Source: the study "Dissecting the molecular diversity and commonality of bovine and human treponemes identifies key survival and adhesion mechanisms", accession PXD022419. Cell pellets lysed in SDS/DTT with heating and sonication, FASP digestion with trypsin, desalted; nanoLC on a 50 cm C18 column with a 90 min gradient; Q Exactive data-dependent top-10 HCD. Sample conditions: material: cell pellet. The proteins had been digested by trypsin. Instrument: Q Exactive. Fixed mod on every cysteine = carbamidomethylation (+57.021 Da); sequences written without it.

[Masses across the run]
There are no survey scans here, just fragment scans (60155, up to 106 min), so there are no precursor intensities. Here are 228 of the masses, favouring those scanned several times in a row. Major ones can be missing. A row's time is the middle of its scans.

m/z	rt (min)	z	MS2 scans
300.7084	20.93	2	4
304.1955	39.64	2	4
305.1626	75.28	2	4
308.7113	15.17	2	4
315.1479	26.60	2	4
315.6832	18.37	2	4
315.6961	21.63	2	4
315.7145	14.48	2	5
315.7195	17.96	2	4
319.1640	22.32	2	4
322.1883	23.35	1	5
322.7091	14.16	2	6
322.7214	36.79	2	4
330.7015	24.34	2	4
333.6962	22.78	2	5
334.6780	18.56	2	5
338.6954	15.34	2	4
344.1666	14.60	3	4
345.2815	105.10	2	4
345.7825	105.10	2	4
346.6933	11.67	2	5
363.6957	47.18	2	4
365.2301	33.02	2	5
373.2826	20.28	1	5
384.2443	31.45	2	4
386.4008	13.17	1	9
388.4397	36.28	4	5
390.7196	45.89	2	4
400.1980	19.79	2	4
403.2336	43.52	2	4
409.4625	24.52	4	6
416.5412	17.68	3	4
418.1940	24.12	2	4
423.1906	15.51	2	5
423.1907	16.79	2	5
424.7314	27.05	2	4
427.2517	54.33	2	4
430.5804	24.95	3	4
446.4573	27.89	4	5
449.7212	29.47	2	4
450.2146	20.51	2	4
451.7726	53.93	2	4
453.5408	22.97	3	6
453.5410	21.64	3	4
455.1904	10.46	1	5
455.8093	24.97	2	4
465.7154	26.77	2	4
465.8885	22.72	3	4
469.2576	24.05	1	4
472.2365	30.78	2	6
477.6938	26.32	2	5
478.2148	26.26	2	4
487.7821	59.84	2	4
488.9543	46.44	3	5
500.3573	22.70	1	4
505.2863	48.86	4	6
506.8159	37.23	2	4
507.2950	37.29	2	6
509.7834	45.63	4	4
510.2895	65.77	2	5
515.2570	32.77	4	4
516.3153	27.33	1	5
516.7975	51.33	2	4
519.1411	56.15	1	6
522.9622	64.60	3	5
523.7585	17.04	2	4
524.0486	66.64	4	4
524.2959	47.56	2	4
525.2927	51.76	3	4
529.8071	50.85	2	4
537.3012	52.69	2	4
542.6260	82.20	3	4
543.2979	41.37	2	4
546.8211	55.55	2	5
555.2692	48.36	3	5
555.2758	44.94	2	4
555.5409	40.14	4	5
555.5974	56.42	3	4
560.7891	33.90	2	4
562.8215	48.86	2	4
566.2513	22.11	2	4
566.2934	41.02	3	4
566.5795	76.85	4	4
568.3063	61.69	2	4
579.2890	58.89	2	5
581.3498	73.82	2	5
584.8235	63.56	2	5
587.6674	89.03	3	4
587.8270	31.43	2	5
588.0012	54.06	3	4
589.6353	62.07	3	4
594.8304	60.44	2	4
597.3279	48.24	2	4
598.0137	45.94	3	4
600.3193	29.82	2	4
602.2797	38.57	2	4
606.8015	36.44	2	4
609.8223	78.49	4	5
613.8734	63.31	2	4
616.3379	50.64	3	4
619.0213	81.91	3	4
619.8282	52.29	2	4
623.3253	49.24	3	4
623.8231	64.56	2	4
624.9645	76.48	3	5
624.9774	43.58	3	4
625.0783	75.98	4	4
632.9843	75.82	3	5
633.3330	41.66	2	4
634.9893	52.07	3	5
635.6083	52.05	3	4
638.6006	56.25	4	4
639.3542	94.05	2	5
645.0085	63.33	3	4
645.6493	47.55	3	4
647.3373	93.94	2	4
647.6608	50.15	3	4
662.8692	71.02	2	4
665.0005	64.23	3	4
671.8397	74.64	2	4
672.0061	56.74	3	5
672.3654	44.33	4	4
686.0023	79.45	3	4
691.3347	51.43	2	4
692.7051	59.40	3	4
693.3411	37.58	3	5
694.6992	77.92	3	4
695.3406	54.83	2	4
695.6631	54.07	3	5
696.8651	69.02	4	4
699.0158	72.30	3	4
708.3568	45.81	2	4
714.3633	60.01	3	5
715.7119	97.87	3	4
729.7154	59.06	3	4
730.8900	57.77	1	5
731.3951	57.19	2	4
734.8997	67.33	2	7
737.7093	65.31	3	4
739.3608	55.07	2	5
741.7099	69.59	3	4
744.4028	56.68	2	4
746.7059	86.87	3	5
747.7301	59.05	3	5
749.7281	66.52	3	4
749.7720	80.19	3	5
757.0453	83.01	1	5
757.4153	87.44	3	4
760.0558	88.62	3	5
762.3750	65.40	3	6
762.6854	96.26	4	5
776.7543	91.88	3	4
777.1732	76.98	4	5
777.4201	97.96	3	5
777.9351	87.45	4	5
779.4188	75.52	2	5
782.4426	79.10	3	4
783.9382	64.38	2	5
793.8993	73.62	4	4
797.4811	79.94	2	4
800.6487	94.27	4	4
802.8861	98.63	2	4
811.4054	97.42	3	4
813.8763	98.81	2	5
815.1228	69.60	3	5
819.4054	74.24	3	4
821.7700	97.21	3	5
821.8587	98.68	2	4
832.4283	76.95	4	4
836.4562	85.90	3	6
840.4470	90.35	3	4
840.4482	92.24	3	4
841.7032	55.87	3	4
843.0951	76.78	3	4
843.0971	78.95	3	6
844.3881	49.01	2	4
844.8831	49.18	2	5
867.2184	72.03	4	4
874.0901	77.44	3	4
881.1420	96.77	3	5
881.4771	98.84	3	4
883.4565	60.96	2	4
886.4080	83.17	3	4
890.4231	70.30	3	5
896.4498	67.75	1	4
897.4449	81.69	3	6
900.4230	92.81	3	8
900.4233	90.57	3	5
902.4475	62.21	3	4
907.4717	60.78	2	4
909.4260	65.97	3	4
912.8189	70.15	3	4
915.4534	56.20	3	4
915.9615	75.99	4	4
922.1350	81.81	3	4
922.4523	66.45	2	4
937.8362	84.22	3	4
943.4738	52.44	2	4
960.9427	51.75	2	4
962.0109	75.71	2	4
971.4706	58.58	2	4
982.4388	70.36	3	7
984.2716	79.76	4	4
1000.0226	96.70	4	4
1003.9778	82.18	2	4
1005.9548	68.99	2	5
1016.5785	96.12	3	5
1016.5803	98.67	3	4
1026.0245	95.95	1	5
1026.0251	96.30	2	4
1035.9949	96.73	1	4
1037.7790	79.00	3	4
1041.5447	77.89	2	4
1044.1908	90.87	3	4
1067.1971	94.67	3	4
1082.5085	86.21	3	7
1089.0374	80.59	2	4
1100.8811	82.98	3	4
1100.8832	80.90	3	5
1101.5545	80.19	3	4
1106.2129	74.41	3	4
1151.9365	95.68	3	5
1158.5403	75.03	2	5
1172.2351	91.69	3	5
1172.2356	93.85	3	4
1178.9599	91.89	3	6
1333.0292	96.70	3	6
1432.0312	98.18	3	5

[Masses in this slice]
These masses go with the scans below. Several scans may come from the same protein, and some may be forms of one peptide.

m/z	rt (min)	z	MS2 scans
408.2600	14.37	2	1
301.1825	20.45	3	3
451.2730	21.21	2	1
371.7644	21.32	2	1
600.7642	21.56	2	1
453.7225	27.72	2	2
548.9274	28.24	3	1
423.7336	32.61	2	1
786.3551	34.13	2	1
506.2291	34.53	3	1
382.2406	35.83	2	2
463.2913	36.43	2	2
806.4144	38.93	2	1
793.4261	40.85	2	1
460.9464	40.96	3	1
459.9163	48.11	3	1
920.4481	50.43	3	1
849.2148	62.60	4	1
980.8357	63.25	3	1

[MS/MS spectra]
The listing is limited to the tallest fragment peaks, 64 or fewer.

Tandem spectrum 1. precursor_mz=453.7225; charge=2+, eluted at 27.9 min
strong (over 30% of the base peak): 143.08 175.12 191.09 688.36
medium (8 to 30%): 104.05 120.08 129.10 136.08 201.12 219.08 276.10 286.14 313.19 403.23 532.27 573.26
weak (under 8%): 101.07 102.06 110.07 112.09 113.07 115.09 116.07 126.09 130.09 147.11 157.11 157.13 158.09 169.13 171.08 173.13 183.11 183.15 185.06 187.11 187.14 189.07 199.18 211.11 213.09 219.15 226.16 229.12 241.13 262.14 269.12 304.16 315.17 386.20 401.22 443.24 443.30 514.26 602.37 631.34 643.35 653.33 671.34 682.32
Interpretation: SMGVEVER (0.99)
Protein: Large ribosomal subunit protein uL11 (rplK, A0A0B7GUF1, Treponema phagedenis)
Identified fragments: 102.06 [immonium E], 104.05 [immonium M], 112.09 [immonium R-NH3], 157.11 [y1-H2O], 158.09 [y1-NH3], 175.12 [y1], 189.07 [int(MG)], 191.09 [a2], 201.12 [int(VE-CO)], 211.11 [int(VE-H2O)], 219.08 [b2], 229.12 [int(VE)], 276.10 [b3], 286.14 [int(GVE)], 304.16 [y2], 386.20 [y3-NH3], 403.23 [y3], 514.26 [y4-H2O], 532.27 [y4], 631.34 [y5], 671.34 [y6-NH3], 688.36 [y6]

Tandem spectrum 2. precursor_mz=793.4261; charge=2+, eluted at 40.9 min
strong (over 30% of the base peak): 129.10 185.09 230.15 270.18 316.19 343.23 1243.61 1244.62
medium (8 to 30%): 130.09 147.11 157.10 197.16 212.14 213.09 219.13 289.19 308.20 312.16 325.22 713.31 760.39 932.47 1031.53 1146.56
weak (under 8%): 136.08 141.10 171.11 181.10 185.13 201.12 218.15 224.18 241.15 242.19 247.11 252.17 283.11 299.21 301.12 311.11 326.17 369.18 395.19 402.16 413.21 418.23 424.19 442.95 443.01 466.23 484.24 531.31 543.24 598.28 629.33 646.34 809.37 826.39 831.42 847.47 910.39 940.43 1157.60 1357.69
Interpretation: TKLPDVTANDLEAAK (0.99)
Protein: Large ribosomal subunit protein uL11 (rplK, A0A0B7GUF1, Treponema phagedenis)
Identified fragments: 129.10 [y1-H2O], 130.09 [y1-NH3], 147.11 [y1], 201.12 [y2-NH3], 212.14 [b2-H2O], 218.15 [y2], 230.15 [b2], 289.19 [y3], 301.12 [int(AND)], 312.16 [int(PDV)], 325.22 [b3-H2O], 326.17 [int(LPD)], 343.23 [b3], 402.16 [int(TAND)], 418.23 [y4], 531.31 [y5], 646.34 [y6], 760.39 [y7], 831.42 [y8], 932.47 [y9], 1031.53 [y10], 1146.56 [y11], 1243.61 [y12], 1244.62 [y12 isotope]

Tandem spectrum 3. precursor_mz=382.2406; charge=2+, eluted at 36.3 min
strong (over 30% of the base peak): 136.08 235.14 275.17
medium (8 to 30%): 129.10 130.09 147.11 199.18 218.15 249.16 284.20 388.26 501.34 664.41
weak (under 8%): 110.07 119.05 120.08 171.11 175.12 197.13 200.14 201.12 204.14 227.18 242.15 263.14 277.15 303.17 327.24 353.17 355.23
Interpretation: VYLIGAK (0.99)
Protein: Acetyl-CoA C-acetyltransferase (atoB, A0A0B7GYD1, Treponema phagedenis)
Identified fragments: 129.10 [y1-H2O], 130.09 [y1-NH3], 136.08 [immonium Y], 147.11 [y1], 171.11 [int(IG)], 199.18 [int(LI-CO)], 200.14 [y2-H2O], 201.12 [y2-NH3], 218.15 [y2], 227.18 [int(LI)], 235.14 [a2], 242.15 [int(IGA)], 249.16 [int(YL-CO)], 263.14 [b2], 275.17 [y3], 277.15 [int(YL)], 284.20 [int(LIG)], 355.23 [int(LIGA)], 388.26 [y4], 501.34 [y5], 664.41 [y6]

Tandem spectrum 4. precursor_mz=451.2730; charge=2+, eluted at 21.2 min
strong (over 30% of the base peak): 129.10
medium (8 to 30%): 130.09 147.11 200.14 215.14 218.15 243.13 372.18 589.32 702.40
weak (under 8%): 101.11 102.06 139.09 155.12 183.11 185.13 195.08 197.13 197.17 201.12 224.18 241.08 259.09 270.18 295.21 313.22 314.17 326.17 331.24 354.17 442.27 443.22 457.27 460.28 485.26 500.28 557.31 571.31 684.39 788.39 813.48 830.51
Interpretation: AKLEEIAK (0.99)
Protein: Large ribosomal subunit protein uL11 (rplK, A0A0B7GUF1, Treponema phagedenis)
Identified fragments: 101.11 [immonium K], 102.06 [immonium E], 129.10 [y1-H2O], 130.09 [y1-NH3], 147.11 [y1], 183.11 [b2-NH3], 200.14 [b2], 201.12 [y2-NH3], 218.15 [y2], 295.21 [b3-H2O], 313.22 [b3], 314.17 [int(EIA)], 331.24 [y3], 354.17 [int(LEE-H2O)], 372.18 [int(LEE)], 442.27 [b4], 443.22 [int(EEIA)], 460.28 [y4], 485.26 [int(LEEI)], 500.28 [int(KLEE)], 571.31 [b5], 589.32 [y5], 684.39 [b6], 702.40 [y6], 813.48 [y7-NH3]

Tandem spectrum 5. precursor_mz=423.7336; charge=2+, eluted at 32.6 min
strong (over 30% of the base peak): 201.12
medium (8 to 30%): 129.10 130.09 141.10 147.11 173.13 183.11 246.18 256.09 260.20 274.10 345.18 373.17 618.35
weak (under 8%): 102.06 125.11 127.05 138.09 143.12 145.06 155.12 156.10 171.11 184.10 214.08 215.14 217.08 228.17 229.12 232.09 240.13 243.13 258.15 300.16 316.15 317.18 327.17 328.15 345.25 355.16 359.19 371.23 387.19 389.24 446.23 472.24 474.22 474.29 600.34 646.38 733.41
Interpretation: DLGSEVVK (0.99)
Protein: Acetyl-CoA C-acetyltransferase (atoB, A0A0B7GYD1, Treponema phagedenis)
Identified fragments: 102.06 [immonium E], 127.05 [int(GS-H2O)], 129.10 [y1-H2O], 130.09 [y1-NH3], 143.12 [int(LG-CO)], 145.06 [int(GS)], 147.11 [y1], 171.11 [int(LG)], 201.12 [a2], 217.08 [int(SE)], 228.17 [y2-H2O], 229.12 [b2], 246.18 [y2], 256.09 [int(GSE-H2O)], 258.15 [a3], 274.10 [int(GSE)], 316.15 [int(SEV)], 345.18 [a4], 345.25 [y3], 355.16 [b4-H2O], 373.17 [b4], 387.19 [int(LGSE)], 474.29 [y4], 600.34 [y6-H2O], 618.35 [y6]

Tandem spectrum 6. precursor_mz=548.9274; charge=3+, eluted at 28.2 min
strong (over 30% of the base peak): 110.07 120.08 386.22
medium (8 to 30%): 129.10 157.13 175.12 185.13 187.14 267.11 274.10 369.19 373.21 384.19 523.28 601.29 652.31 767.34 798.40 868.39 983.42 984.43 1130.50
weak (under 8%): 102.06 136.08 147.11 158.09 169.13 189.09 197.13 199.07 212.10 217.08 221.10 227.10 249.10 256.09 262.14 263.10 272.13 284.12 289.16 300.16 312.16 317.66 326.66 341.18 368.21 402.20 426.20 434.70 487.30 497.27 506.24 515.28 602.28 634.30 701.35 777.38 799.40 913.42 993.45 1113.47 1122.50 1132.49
Interpretation: KGDTIFDTDEHPNR (0.99)
Protein: Acetyl-CoA C-acetyltransferase (atoB, A0A0B7GYD1, Treponema phagedenis)
Identified fragments: 102.06 [immonium E], 110.07 [immonium H], 120.08 [immonium F], 158.09 [y1-NH3], 175.12 [y1], 189.09 [int(DT-CO)], 199.07 [int(DT-H2O)], 212.10 [int(PN)], 217.08 [int(DT)], 249.10 [int(EH-H2O)], 256.09 [int(GDT-H2O)], 262.14 [y4++], 263.10 [int(FD)], 267.11 [int(EH)], 272.13 [y2-NH3], 274.10 [int(GDT)], 284.12 [b3-NH3], 289.16 [y2], 317.66 [y5-H2O++], 326.66 [y5++], 368.21 [y3-H2O], 369.19 [y3-NH3], 384.19 [b4-H2O], 386.22 [y3], 402.20 [b4], 434.70 [y7++], 497.27 [b5-H2O], 506.24 [y4-NH3], 515.28 [b5], 523.28 [y4], 634.30 [y5-H2O], 652.31 [y5], 767.34 [y6], 777.38 [b7], 868.39 [y7], 983.42 [y8], 993.45 [b9], 1113.47 [y9-NH3], 1122.50 [b10], 1130.50 [y9]
Probably co-isolated: IADPVDNPEK (2+, m/z 549.28): 147.11 [y1], 185.13 [b2], 300.16 [b3], 373.21 [y3], 602.28 [y5], 701.35 [y6], 798.40 [y7]

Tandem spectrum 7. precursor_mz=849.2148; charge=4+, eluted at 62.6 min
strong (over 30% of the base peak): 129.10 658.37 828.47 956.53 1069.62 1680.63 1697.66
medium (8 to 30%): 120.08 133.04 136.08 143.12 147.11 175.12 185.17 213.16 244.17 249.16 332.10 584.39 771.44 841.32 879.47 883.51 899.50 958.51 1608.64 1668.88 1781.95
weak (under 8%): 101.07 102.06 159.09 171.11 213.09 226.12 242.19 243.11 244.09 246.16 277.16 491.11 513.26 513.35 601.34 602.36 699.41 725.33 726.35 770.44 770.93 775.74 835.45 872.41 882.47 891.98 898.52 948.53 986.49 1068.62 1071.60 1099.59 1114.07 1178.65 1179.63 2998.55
Interpretation: VLLKESNVKAEDVNELICGNVLGAGLGQNIAR (0.90)
Protein: Acetyl-CoA C-acetyltransferase (atoB, A0A0B7GYD1, Treponema phagedenis)
Identified fragments: 101.07 [immonium Q], 102.06 [immonium E], 133.04 [immonium C(cam)], 143.12 [int(LG-CO)], 171.11 [int(LG)], 175.12 [y1], 185.17 [a2], 213.16 [b2], 242.19 [int(LK)], 243.11 [int(QN)], 244.09 [int(NE)], 246.16 [y2], 332.10 [int(CGN)], 601.34 [y5], 658.37 [y6], 771.44 [y7], 775.74 [b21+++], 828.47 [y8], 882.47 [y9-NH3], 883.51 [b8], 899.50 [y9], 956.53 [y10], 1069.62 [y11], 1668.88 [b15], 1781.95 [b16]

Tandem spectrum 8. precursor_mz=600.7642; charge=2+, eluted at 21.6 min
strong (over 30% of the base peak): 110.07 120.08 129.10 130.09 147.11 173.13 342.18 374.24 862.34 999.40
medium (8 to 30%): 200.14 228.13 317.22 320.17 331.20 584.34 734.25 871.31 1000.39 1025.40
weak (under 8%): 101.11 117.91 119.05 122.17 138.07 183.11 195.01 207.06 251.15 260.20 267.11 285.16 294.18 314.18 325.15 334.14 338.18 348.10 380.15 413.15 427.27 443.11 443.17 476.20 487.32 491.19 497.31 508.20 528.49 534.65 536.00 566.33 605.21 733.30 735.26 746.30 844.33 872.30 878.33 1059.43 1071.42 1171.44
Interpretation: no peptide assigned

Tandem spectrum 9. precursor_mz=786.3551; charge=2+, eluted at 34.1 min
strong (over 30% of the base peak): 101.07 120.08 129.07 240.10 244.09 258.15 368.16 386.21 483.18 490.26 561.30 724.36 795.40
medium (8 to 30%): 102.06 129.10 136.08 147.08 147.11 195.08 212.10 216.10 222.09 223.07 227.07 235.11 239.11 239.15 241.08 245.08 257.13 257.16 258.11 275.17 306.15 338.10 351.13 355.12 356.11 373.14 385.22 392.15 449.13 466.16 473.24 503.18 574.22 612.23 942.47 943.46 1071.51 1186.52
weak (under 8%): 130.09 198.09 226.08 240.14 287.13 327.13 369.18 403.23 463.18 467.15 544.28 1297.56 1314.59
Interpretation: EQQDEFAYASQQK (0.99)
Protein: Acetyl-CoA C-acetyltransferase (atoB, A0A0B7GYD1, Treponema phagedenis)
Identified fragments: 101.07 [immonium Q], 102.06 [a1], 120.08 [immonium F], 129.10 [y1-H2O], 130.09 [y1-NH3], 136.08 [immonium Y], 147.11 [y1], 198.09 [int(SQ-H2O)], 216.10 [int(SQ)], 227.07 [int(DE-H2O)], 235.11 [int(AY)], 240.10 [b2-H2O], 241.08 [b2-NH3], 244.09 [int(QD)], 245.08 [int(DE)], 257.13 [int(QQ)], 257.16 [y2-H2O], 258.11 [b2], 258.15 [y2-NH3], 275.17 [y2], 287.13 [int(ASQ)], 306.15 [int(AYA)], 355.12 [int(QDE-H2O)], 368.16 [b3-H2O], 373.14 [int(QDE)], 385.22 [y3-H2O], 386.21 [y3-NH3], 392.15 [int(DEF)], 403.23 [y3], 463.18 [int(DEFA)], 473.24 [y4-NH3], 483.18 [b4-H2O], 490.26 [y4], 544.28 [y5-NH3], 561.30 [y5], 612.23 [b5-H2O], 724.36 [y6], 795.40 [y7], 942.47 [y8], 1071.51 [y9], 1186.52 [y10], 1314.59 [y11]

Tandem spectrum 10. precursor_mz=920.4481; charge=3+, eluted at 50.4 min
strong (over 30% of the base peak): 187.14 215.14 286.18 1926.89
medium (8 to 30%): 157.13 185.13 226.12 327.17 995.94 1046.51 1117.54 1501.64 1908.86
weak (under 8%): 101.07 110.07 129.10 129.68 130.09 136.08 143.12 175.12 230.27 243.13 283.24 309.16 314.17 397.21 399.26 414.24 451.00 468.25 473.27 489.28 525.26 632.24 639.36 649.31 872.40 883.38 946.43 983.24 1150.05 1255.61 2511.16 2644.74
Interpretation: TIALEAGIPQTVCSHATNM(ox)VCGSGLR (0.90)
Protein: Acetyl-CoA C-acetyltransferase (atoB, A0A0B7GYD1, Treponema phagedenis)
Identified fragments: 101.07 [immonium Q], 110.07 [immonium H], 175.12 [y1], 187.14 [a2], 215.14 [b2], 286.18 [b3], 309.16 [int(PQT-H2O)], 314.17 [int(ALE)], 327.17 [int(PQT)], 399.26 [b4], 414.24 [y4-H2O], 489.28 [y5], 649.31 [y6], 883.38 [y16++], 995.94 [y18++], 1046.51 [y10-CH4SO], 1926.89 [y18-CH4SO]

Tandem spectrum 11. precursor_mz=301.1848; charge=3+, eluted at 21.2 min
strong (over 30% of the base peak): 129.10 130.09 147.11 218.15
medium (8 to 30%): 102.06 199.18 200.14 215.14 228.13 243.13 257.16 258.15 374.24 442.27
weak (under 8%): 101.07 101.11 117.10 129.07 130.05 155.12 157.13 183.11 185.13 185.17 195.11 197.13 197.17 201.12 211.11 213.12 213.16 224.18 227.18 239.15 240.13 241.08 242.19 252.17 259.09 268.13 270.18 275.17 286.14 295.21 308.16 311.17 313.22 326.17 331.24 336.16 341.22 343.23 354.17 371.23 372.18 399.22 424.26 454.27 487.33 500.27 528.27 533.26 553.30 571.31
Interpretation: KIEEALAK (0.55) / AKLEEIAK (0.35)
More than one sequence is compatible with the scan.
Protein: Alpha-amlyase (FUT82_09735, A0AAE6M766, Treponema phagedenis), if the peptide is right
Identified fragments under the best match: 101.11 [a1], 102.06 [immonium E], 129.10 [y1-H2O], 130.09 [y1-NH3], 147.11 [y1], 200.14 [y2-H2O], 201.12 [y2-NH3], 218.15 [y2], 224.18 [b2-H2O], 242.19 [b2], 313.22 [y3-H2O], 331.24 [y3], 343.23 [a3], 354.17 [int(IEE-H2O)], 371.23 [b3], 372.18 [int(IEE)], 500.27 [b4], 553.30 [b5-H2O], 571.31 [b5]

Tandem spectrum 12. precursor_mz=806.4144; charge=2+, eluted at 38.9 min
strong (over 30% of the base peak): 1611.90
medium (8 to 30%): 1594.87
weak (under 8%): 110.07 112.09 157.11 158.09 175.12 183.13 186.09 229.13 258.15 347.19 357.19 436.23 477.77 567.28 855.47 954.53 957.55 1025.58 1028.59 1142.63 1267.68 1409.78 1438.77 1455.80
Interpretation: ANIHMGITAENIAEK (0.90)
Protein: Acetyl-CoA C-acetyltransferase (atoB, A0A0B7GYD1, Treponema phagedenis)
Identified fragments: 110.07 [immonium H], 158.09 [a2], 186.09 [b2], 258.15 [y2-H2O], 347.19 [y3], 436.23 [b4], 567.28 [b5]
Probably co-isolated: RAELNASLVAQNVAR (2+, m/z 806.45): 175.12 [y1], 357.19 [b3], 855.47 [b8], 954.53 [b9], 957.55 [y9], 1025.58 [b10], 1028.59 [y10], 1142.63 [y11], 1267.68 [b12], 1455.80 [y14]

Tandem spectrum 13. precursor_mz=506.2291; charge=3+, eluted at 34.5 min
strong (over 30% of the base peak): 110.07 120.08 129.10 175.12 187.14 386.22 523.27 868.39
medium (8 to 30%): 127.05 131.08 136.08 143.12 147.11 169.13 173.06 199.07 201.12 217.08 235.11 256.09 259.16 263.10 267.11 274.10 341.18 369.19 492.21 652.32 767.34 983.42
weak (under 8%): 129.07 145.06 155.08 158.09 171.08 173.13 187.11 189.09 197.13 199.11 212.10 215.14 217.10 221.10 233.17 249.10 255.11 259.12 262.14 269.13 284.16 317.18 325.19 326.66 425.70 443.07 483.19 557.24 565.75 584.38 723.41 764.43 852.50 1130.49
Against scan 6, the neutral mass is about 128.09 Da lighter. Shared peaks include scan 6's y4, y4++, y5, y5++, y6, y7, y8 and y9. Shifted by that mass: that scan's b4 to 274.10 (b3 here).
Interpretation: GDTIFDTDEHPNR (0.99)
Protein: Acetyl-CoA C-acetyltransferase (atoB, A0A0B7GYD1, Treponema phagedenis)
Identified fragments: 110.07 [immonium H], 120.08 [immonium F], 145.06 [a2], 158.09 [y1-NH3], 173.06 [b2], 175.12 [y1], 187.14 [int(TI-CO)], 189.09 [int(DT-CO)], 197.13 [int(TI-H2O)], 199.07 [int(DT-H2O)], 212.10 [int(PN)], 215.14 [int(TI)], 217.08 [int(DT)], 235.11 [int(FD-CO)], 249.10 [int(EH-H2O)], 256.09 [b3-H2O], 262.14 [y4++], 263.10 [int(FD)], 267.11 [int(EH)], 274.10 [b3], 326.66 [y5++], 369.19 [y3-NH3], 386.22 [y3], 425.70 [y7-H2O++], 483.19 [int(TDEH)], 492.21 [y8++], 523.27 [y4], 557.24 [b10-H2O++], 565.75 [y9++], 652.32 [y5], 767.34 [y6], 868.39 [y7], 983.42 [y8], 1130.49 [y9]

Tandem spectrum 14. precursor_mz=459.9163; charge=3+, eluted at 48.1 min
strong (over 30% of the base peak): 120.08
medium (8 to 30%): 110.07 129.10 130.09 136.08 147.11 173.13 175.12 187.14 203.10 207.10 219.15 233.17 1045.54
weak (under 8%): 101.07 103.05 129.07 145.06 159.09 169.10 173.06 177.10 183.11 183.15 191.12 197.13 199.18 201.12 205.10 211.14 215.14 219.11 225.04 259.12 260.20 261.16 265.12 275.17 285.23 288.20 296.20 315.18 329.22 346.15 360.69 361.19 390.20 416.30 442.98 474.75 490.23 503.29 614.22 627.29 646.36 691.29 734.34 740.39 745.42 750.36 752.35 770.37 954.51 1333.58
Interpretation: IFVTLIHEM(ox)MK (0.50) / IFVTLIHEMM(ox)K (0.35)
These differ only in where the modification sits.
Protein: Acetyl-CoA C-acetyltransferase (atoB, A0A0B7GYD1, Treponema phagedenis)
Identified fragments under the best match: 110.07 [immonium H], 120.08 [immonium F], 129.10 [y1-H2O], 130.09 [y1-NH3], 147.11 [y1], 233.17 [a2], 261.16 [b2], 346.15 [y5++], 490.23 [y4-CH4SO], 627.29 [y5-CH4SO], 691.29 [y5], 954.51 [y8-CH4SO]

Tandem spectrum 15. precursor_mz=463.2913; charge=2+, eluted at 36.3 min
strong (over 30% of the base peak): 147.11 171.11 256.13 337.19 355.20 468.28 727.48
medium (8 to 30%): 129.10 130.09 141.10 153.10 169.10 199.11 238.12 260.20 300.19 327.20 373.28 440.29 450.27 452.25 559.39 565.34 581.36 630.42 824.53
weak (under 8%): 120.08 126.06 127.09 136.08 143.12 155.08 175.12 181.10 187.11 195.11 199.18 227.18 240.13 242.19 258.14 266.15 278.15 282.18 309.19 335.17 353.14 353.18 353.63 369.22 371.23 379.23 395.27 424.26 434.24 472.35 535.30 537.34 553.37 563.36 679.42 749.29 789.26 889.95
Interpretation: TPPASVLIK (0.99)
Protein: Large ribosomal subunit protein uL11 (rplK, A0A0B7GUF1, Treponema phagedenis)
Identified fragments: 129.10 [y1-H2O], 130.09 [y1-NH3], 141.10 [int(PA-CO)], 147.11 [y1], 169.10 [int(PA)], 171.11 [a2], 181.10 [b2-H2O], 187.11 [int(SV)], 195.11 [int(PP)], 199.11 [b2], 199.18 [int(LI-CO)], 227.18 [int(LI)], 238.12 [int(PAS-H2O)], 240.13 [int(ASV-H2O)], 242.19 [y2-H2O], 256.13 [int(PAS)], 258.14 [int(ASV)], 260.20 [y2], 266.15 [int(PPA)], 278.15 [b3-H2O], 282.18 [int(SVL-H2O)], 300.19 [int(SVL)], 353.18 [int(PPAS)], 355.20 [int(PASV)], 371.23 [int(ASVL)], 373.28 [y3], 452.25 [int(PPASV)], 468.28 [int(PASVL)], 472.35 [y4], 535.30 [b6-H2O], 559.39 [y5], 565.34 [int(PPASVL)], 581.36 [int(PASVLI)], 630.42 [y6], 727.48 [y7], 824.53 [y8]

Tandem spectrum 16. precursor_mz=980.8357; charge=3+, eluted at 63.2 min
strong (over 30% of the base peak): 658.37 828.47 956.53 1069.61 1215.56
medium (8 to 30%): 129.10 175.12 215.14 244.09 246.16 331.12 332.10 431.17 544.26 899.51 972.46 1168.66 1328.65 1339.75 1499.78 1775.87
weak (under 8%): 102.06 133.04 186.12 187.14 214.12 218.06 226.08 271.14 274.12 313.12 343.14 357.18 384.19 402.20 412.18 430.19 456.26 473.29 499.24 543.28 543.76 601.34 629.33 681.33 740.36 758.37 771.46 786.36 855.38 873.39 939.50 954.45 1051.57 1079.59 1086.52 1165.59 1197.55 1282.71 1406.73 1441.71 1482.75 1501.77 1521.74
Compared with scan 7, this peptide measures about 453.34 Da lighter. Recurring here: that scan's y2, y5, y6, y7, y8, y9, y10 and y11. Moved by the same mass: that scan's b15 to 1215.56 (b11 here).
Interpretation: ESNVKAEDVNELICGNVLGAGLGQNIAR (0.98)
Protein: Acetyl-CoA C-acetyltransferase (atoB, A0A0B7GYD1, Treponema phagedenis)
Identified fragments: 102.06 [a1], 133.04 [immonium C(cam)], 175.12 [y1], 186.12 [int(NV-CO)], 214.12 [int(NV)], 218.06 [int(CG)], 226.08 [int(NE-H2O)], 244.09 [int(NE)], 246.16 [y2], 271.14 [int(GNV)], 274.12 [int(IC)], 313.12 [b3-H2O], 331.12 [b3], 332.10 [int(CGN)], 357.18 [int(NEL)], 402.20 [a4], 412.18 [b4-H2O], 430.19 [b4], 431.17 [int(CGNV)], 456.26 [y4-NH3], 473.29 [y4], 543.76 [b10++], 601.34 [y5], 629.33 [b6], 658.37 [y6], 740.36 [b7-H2O], 758.37 [b7], 771.46 [y7], 828.47 [y8], 855.38 [b8-H2O], 873.39 [b8], 899.51 [y9], 939.50 [y10-NH3], 954.45 [b9-H2O], 956.53 [y10], 972.46 [b9], 1069.61 [y11], 1086.52 [b10], 1168.66 [y12], 1197.55 [b11-H2O], 1215.56 [b11], 1282.71 [y13], 1328.65 [b12], 1339.75 [y14], 1441.71 [b13], 1482.75 [y15-NH3], 1499.78 [y15]

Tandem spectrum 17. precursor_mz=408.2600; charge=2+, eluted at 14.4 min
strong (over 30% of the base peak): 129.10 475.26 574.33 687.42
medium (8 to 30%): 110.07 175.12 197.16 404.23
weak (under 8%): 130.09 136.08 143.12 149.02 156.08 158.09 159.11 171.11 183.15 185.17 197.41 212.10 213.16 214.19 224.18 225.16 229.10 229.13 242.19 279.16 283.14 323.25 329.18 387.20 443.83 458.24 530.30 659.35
Interpretation: KIVAGTAR (0.99)
Protein: Large ribosomal subunit protein uL11 (rplK, A0A0B7GUF1, Treponema phagedenis)
Identified fragments: 143.12 [int(VA-CO)], 158.09 [y1-NH3], 171.11 [int(VA)], 175.12 [y1], 185.17 [int(IV-CO)], 213.16 [int(IV)], 214.19 [a2], 224.18 [b2-H2O], 225.16 [b2-NH3], 229.13 [y2-NH3], 242.19 [b2], 279.16 [y6-NH3++], 323.25 [b3-H2O], 329.18 [int(VAGT)], 387.20 [y4-NH3], 404.23 [y4], 458.24 [y5-NH3], 475.26 [y5], 574.33 [y6], 687.42 [y7]

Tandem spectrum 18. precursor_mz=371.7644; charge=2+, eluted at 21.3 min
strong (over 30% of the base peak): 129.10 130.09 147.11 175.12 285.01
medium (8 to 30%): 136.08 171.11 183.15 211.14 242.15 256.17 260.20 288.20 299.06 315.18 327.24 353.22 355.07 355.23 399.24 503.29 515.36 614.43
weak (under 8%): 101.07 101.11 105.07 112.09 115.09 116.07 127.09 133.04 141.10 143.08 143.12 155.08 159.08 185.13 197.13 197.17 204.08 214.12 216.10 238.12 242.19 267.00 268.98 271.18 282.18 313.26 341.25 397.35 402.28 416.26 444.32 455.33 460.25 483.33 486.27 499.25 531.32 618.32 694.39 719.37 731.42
Interpretation: KVAALIK (0.98)
Protein: Large ribosomal subunit protein uL11 (rplK, A0A0B7GUF1, Treponema phagedenis)
Identified fragments: 101.11 [a1], 129.10 [y1-H2O], 130.09 [y1-NH3], 147.11 [y1], 211.14 [b2-NH3], 242.15 [int(VAA)], 256.17 [int(AAL)], 260.20 [y2], 282.18 [b3-NH3], 353.22 [b4-NH3], 355.23 [int(VAAL)], 444.32 [y4], 455.33 [a5], 483.33 [b5], 515.36 [y5], 614.43 [y6]
Probably co-isolated: LKGPTDSQIR (3+, m/z 372.21): 175.12 [y1], 242.19 [b2], 288.20 [y2], 416.26 [y3], 503.29 [y4], 618.32 [y5], 719.37 [y6]

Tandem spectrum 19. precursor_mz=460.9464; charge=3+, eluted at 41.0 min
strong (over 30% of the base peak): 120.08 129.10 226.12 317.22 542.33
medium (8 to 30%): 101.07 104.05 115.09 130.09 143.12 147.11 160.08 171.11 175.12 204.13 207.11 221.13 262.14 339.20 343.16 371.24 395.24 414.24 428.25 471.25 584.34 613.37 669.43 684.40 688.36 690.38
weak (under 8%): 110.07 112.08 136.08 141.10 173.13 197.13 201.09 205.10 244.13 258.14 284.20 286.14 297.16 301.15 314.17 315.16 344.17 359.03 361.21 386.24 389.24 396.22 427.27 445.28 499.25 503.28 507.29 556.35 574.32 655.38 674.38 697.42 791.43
Interpretation: IKDGIGLAAPQIGK (0.99)
Protein: Peptide deformylase (def, A0A0B7H2C4, Treponema phagedenis)
Identified fragments: 101.07 [immonium Q], 129.10 [y1-H2O], 130.09 [y1-NH3], 147.11 [y1], 204.13 [y2], 284.20 [int(IGL)], 286.14 [int(DGI)], 297.16 [int(APQ)], 301.15 [int(KDG)], 317.22 [y3], 339.20 [b3-H2O], 343.16 [int(DGIG)], 386.24 [a4], 396.22 [b4-H2O], 414.24 [b4], 427.27 [y4-H2O], 428.25 [y4-NH3], 445.28 [y4], 542.33 [y5], 556.35 [a6], 584.34 [b6], 613.37 [y6], 669.43 [a7], 684.40 [y7], 697.42 [b7]

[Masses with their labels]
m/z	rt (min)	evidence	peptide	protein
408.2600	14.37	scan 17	KIVAGTAR	rplK
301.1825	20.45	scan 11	KIEEALAK (uncertain)	Alpha-amlyase (A0AAE6M766), if the peptide is right
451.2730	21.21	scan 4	AKLEEIAK	rplK
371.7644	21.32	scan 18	KVAALIK	rplK
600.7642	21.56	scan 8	no label	-
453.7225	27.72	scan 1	SMGVEVER	rplK
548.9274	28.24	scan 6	KGDTIFDTDEHPNR	atoB
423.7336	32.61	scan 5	DLGSEVVK	atoB
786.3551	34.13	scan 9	EQQDEFAYASQQK	atoB
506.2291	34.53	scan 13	GDTIFDTDEHPNR	atoB
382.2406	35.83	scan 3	VYLIGAK	atoB
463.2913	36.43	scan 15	TPPASVLIK	rplK
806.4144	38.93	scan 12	ANIHMGITAENIAEK	atoB
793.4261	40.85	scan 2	TKLPDVTANDLEAAK	rplK
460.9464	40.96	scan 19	IKDGIGLAAPQIGK	def
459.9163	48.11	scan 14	IFVTLIHEM(ox)MK (site uncertain)	atoB
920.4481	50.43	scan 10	TIALEAGIPQTVCSHATNM(ox)VCGSGLR	atoB
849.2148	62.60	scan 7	VLLKESNVKAEDVNELICGNVLGAGLGQNIAR	atoB
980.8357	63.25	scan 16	ESNVKAEDVNELICGNVLGAGLGQNIAR	atoB

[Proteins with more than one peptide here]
- Scans 1, 2, 4, 15, 17 and 18: 6 peptides of Large ribosomal subunit protein uL11 (rplK, A0A0B7GUF1, Treponema phagedenis). These scans cover residues 5-11, 74-82 and 105-143 of its 143 residues.
- Scans 3, 5, 6, 7, 9, 10, 12, 13, 14 and 16: 10 peptides of Acetyl-CoA C-acetyltransferase (atoB, A0A0B7GYD1, Treponema phagedenis). These scans cover residues 6-12, 30-95, 156-170, 176-188, 211-224 and 368-378 of its 404 residues.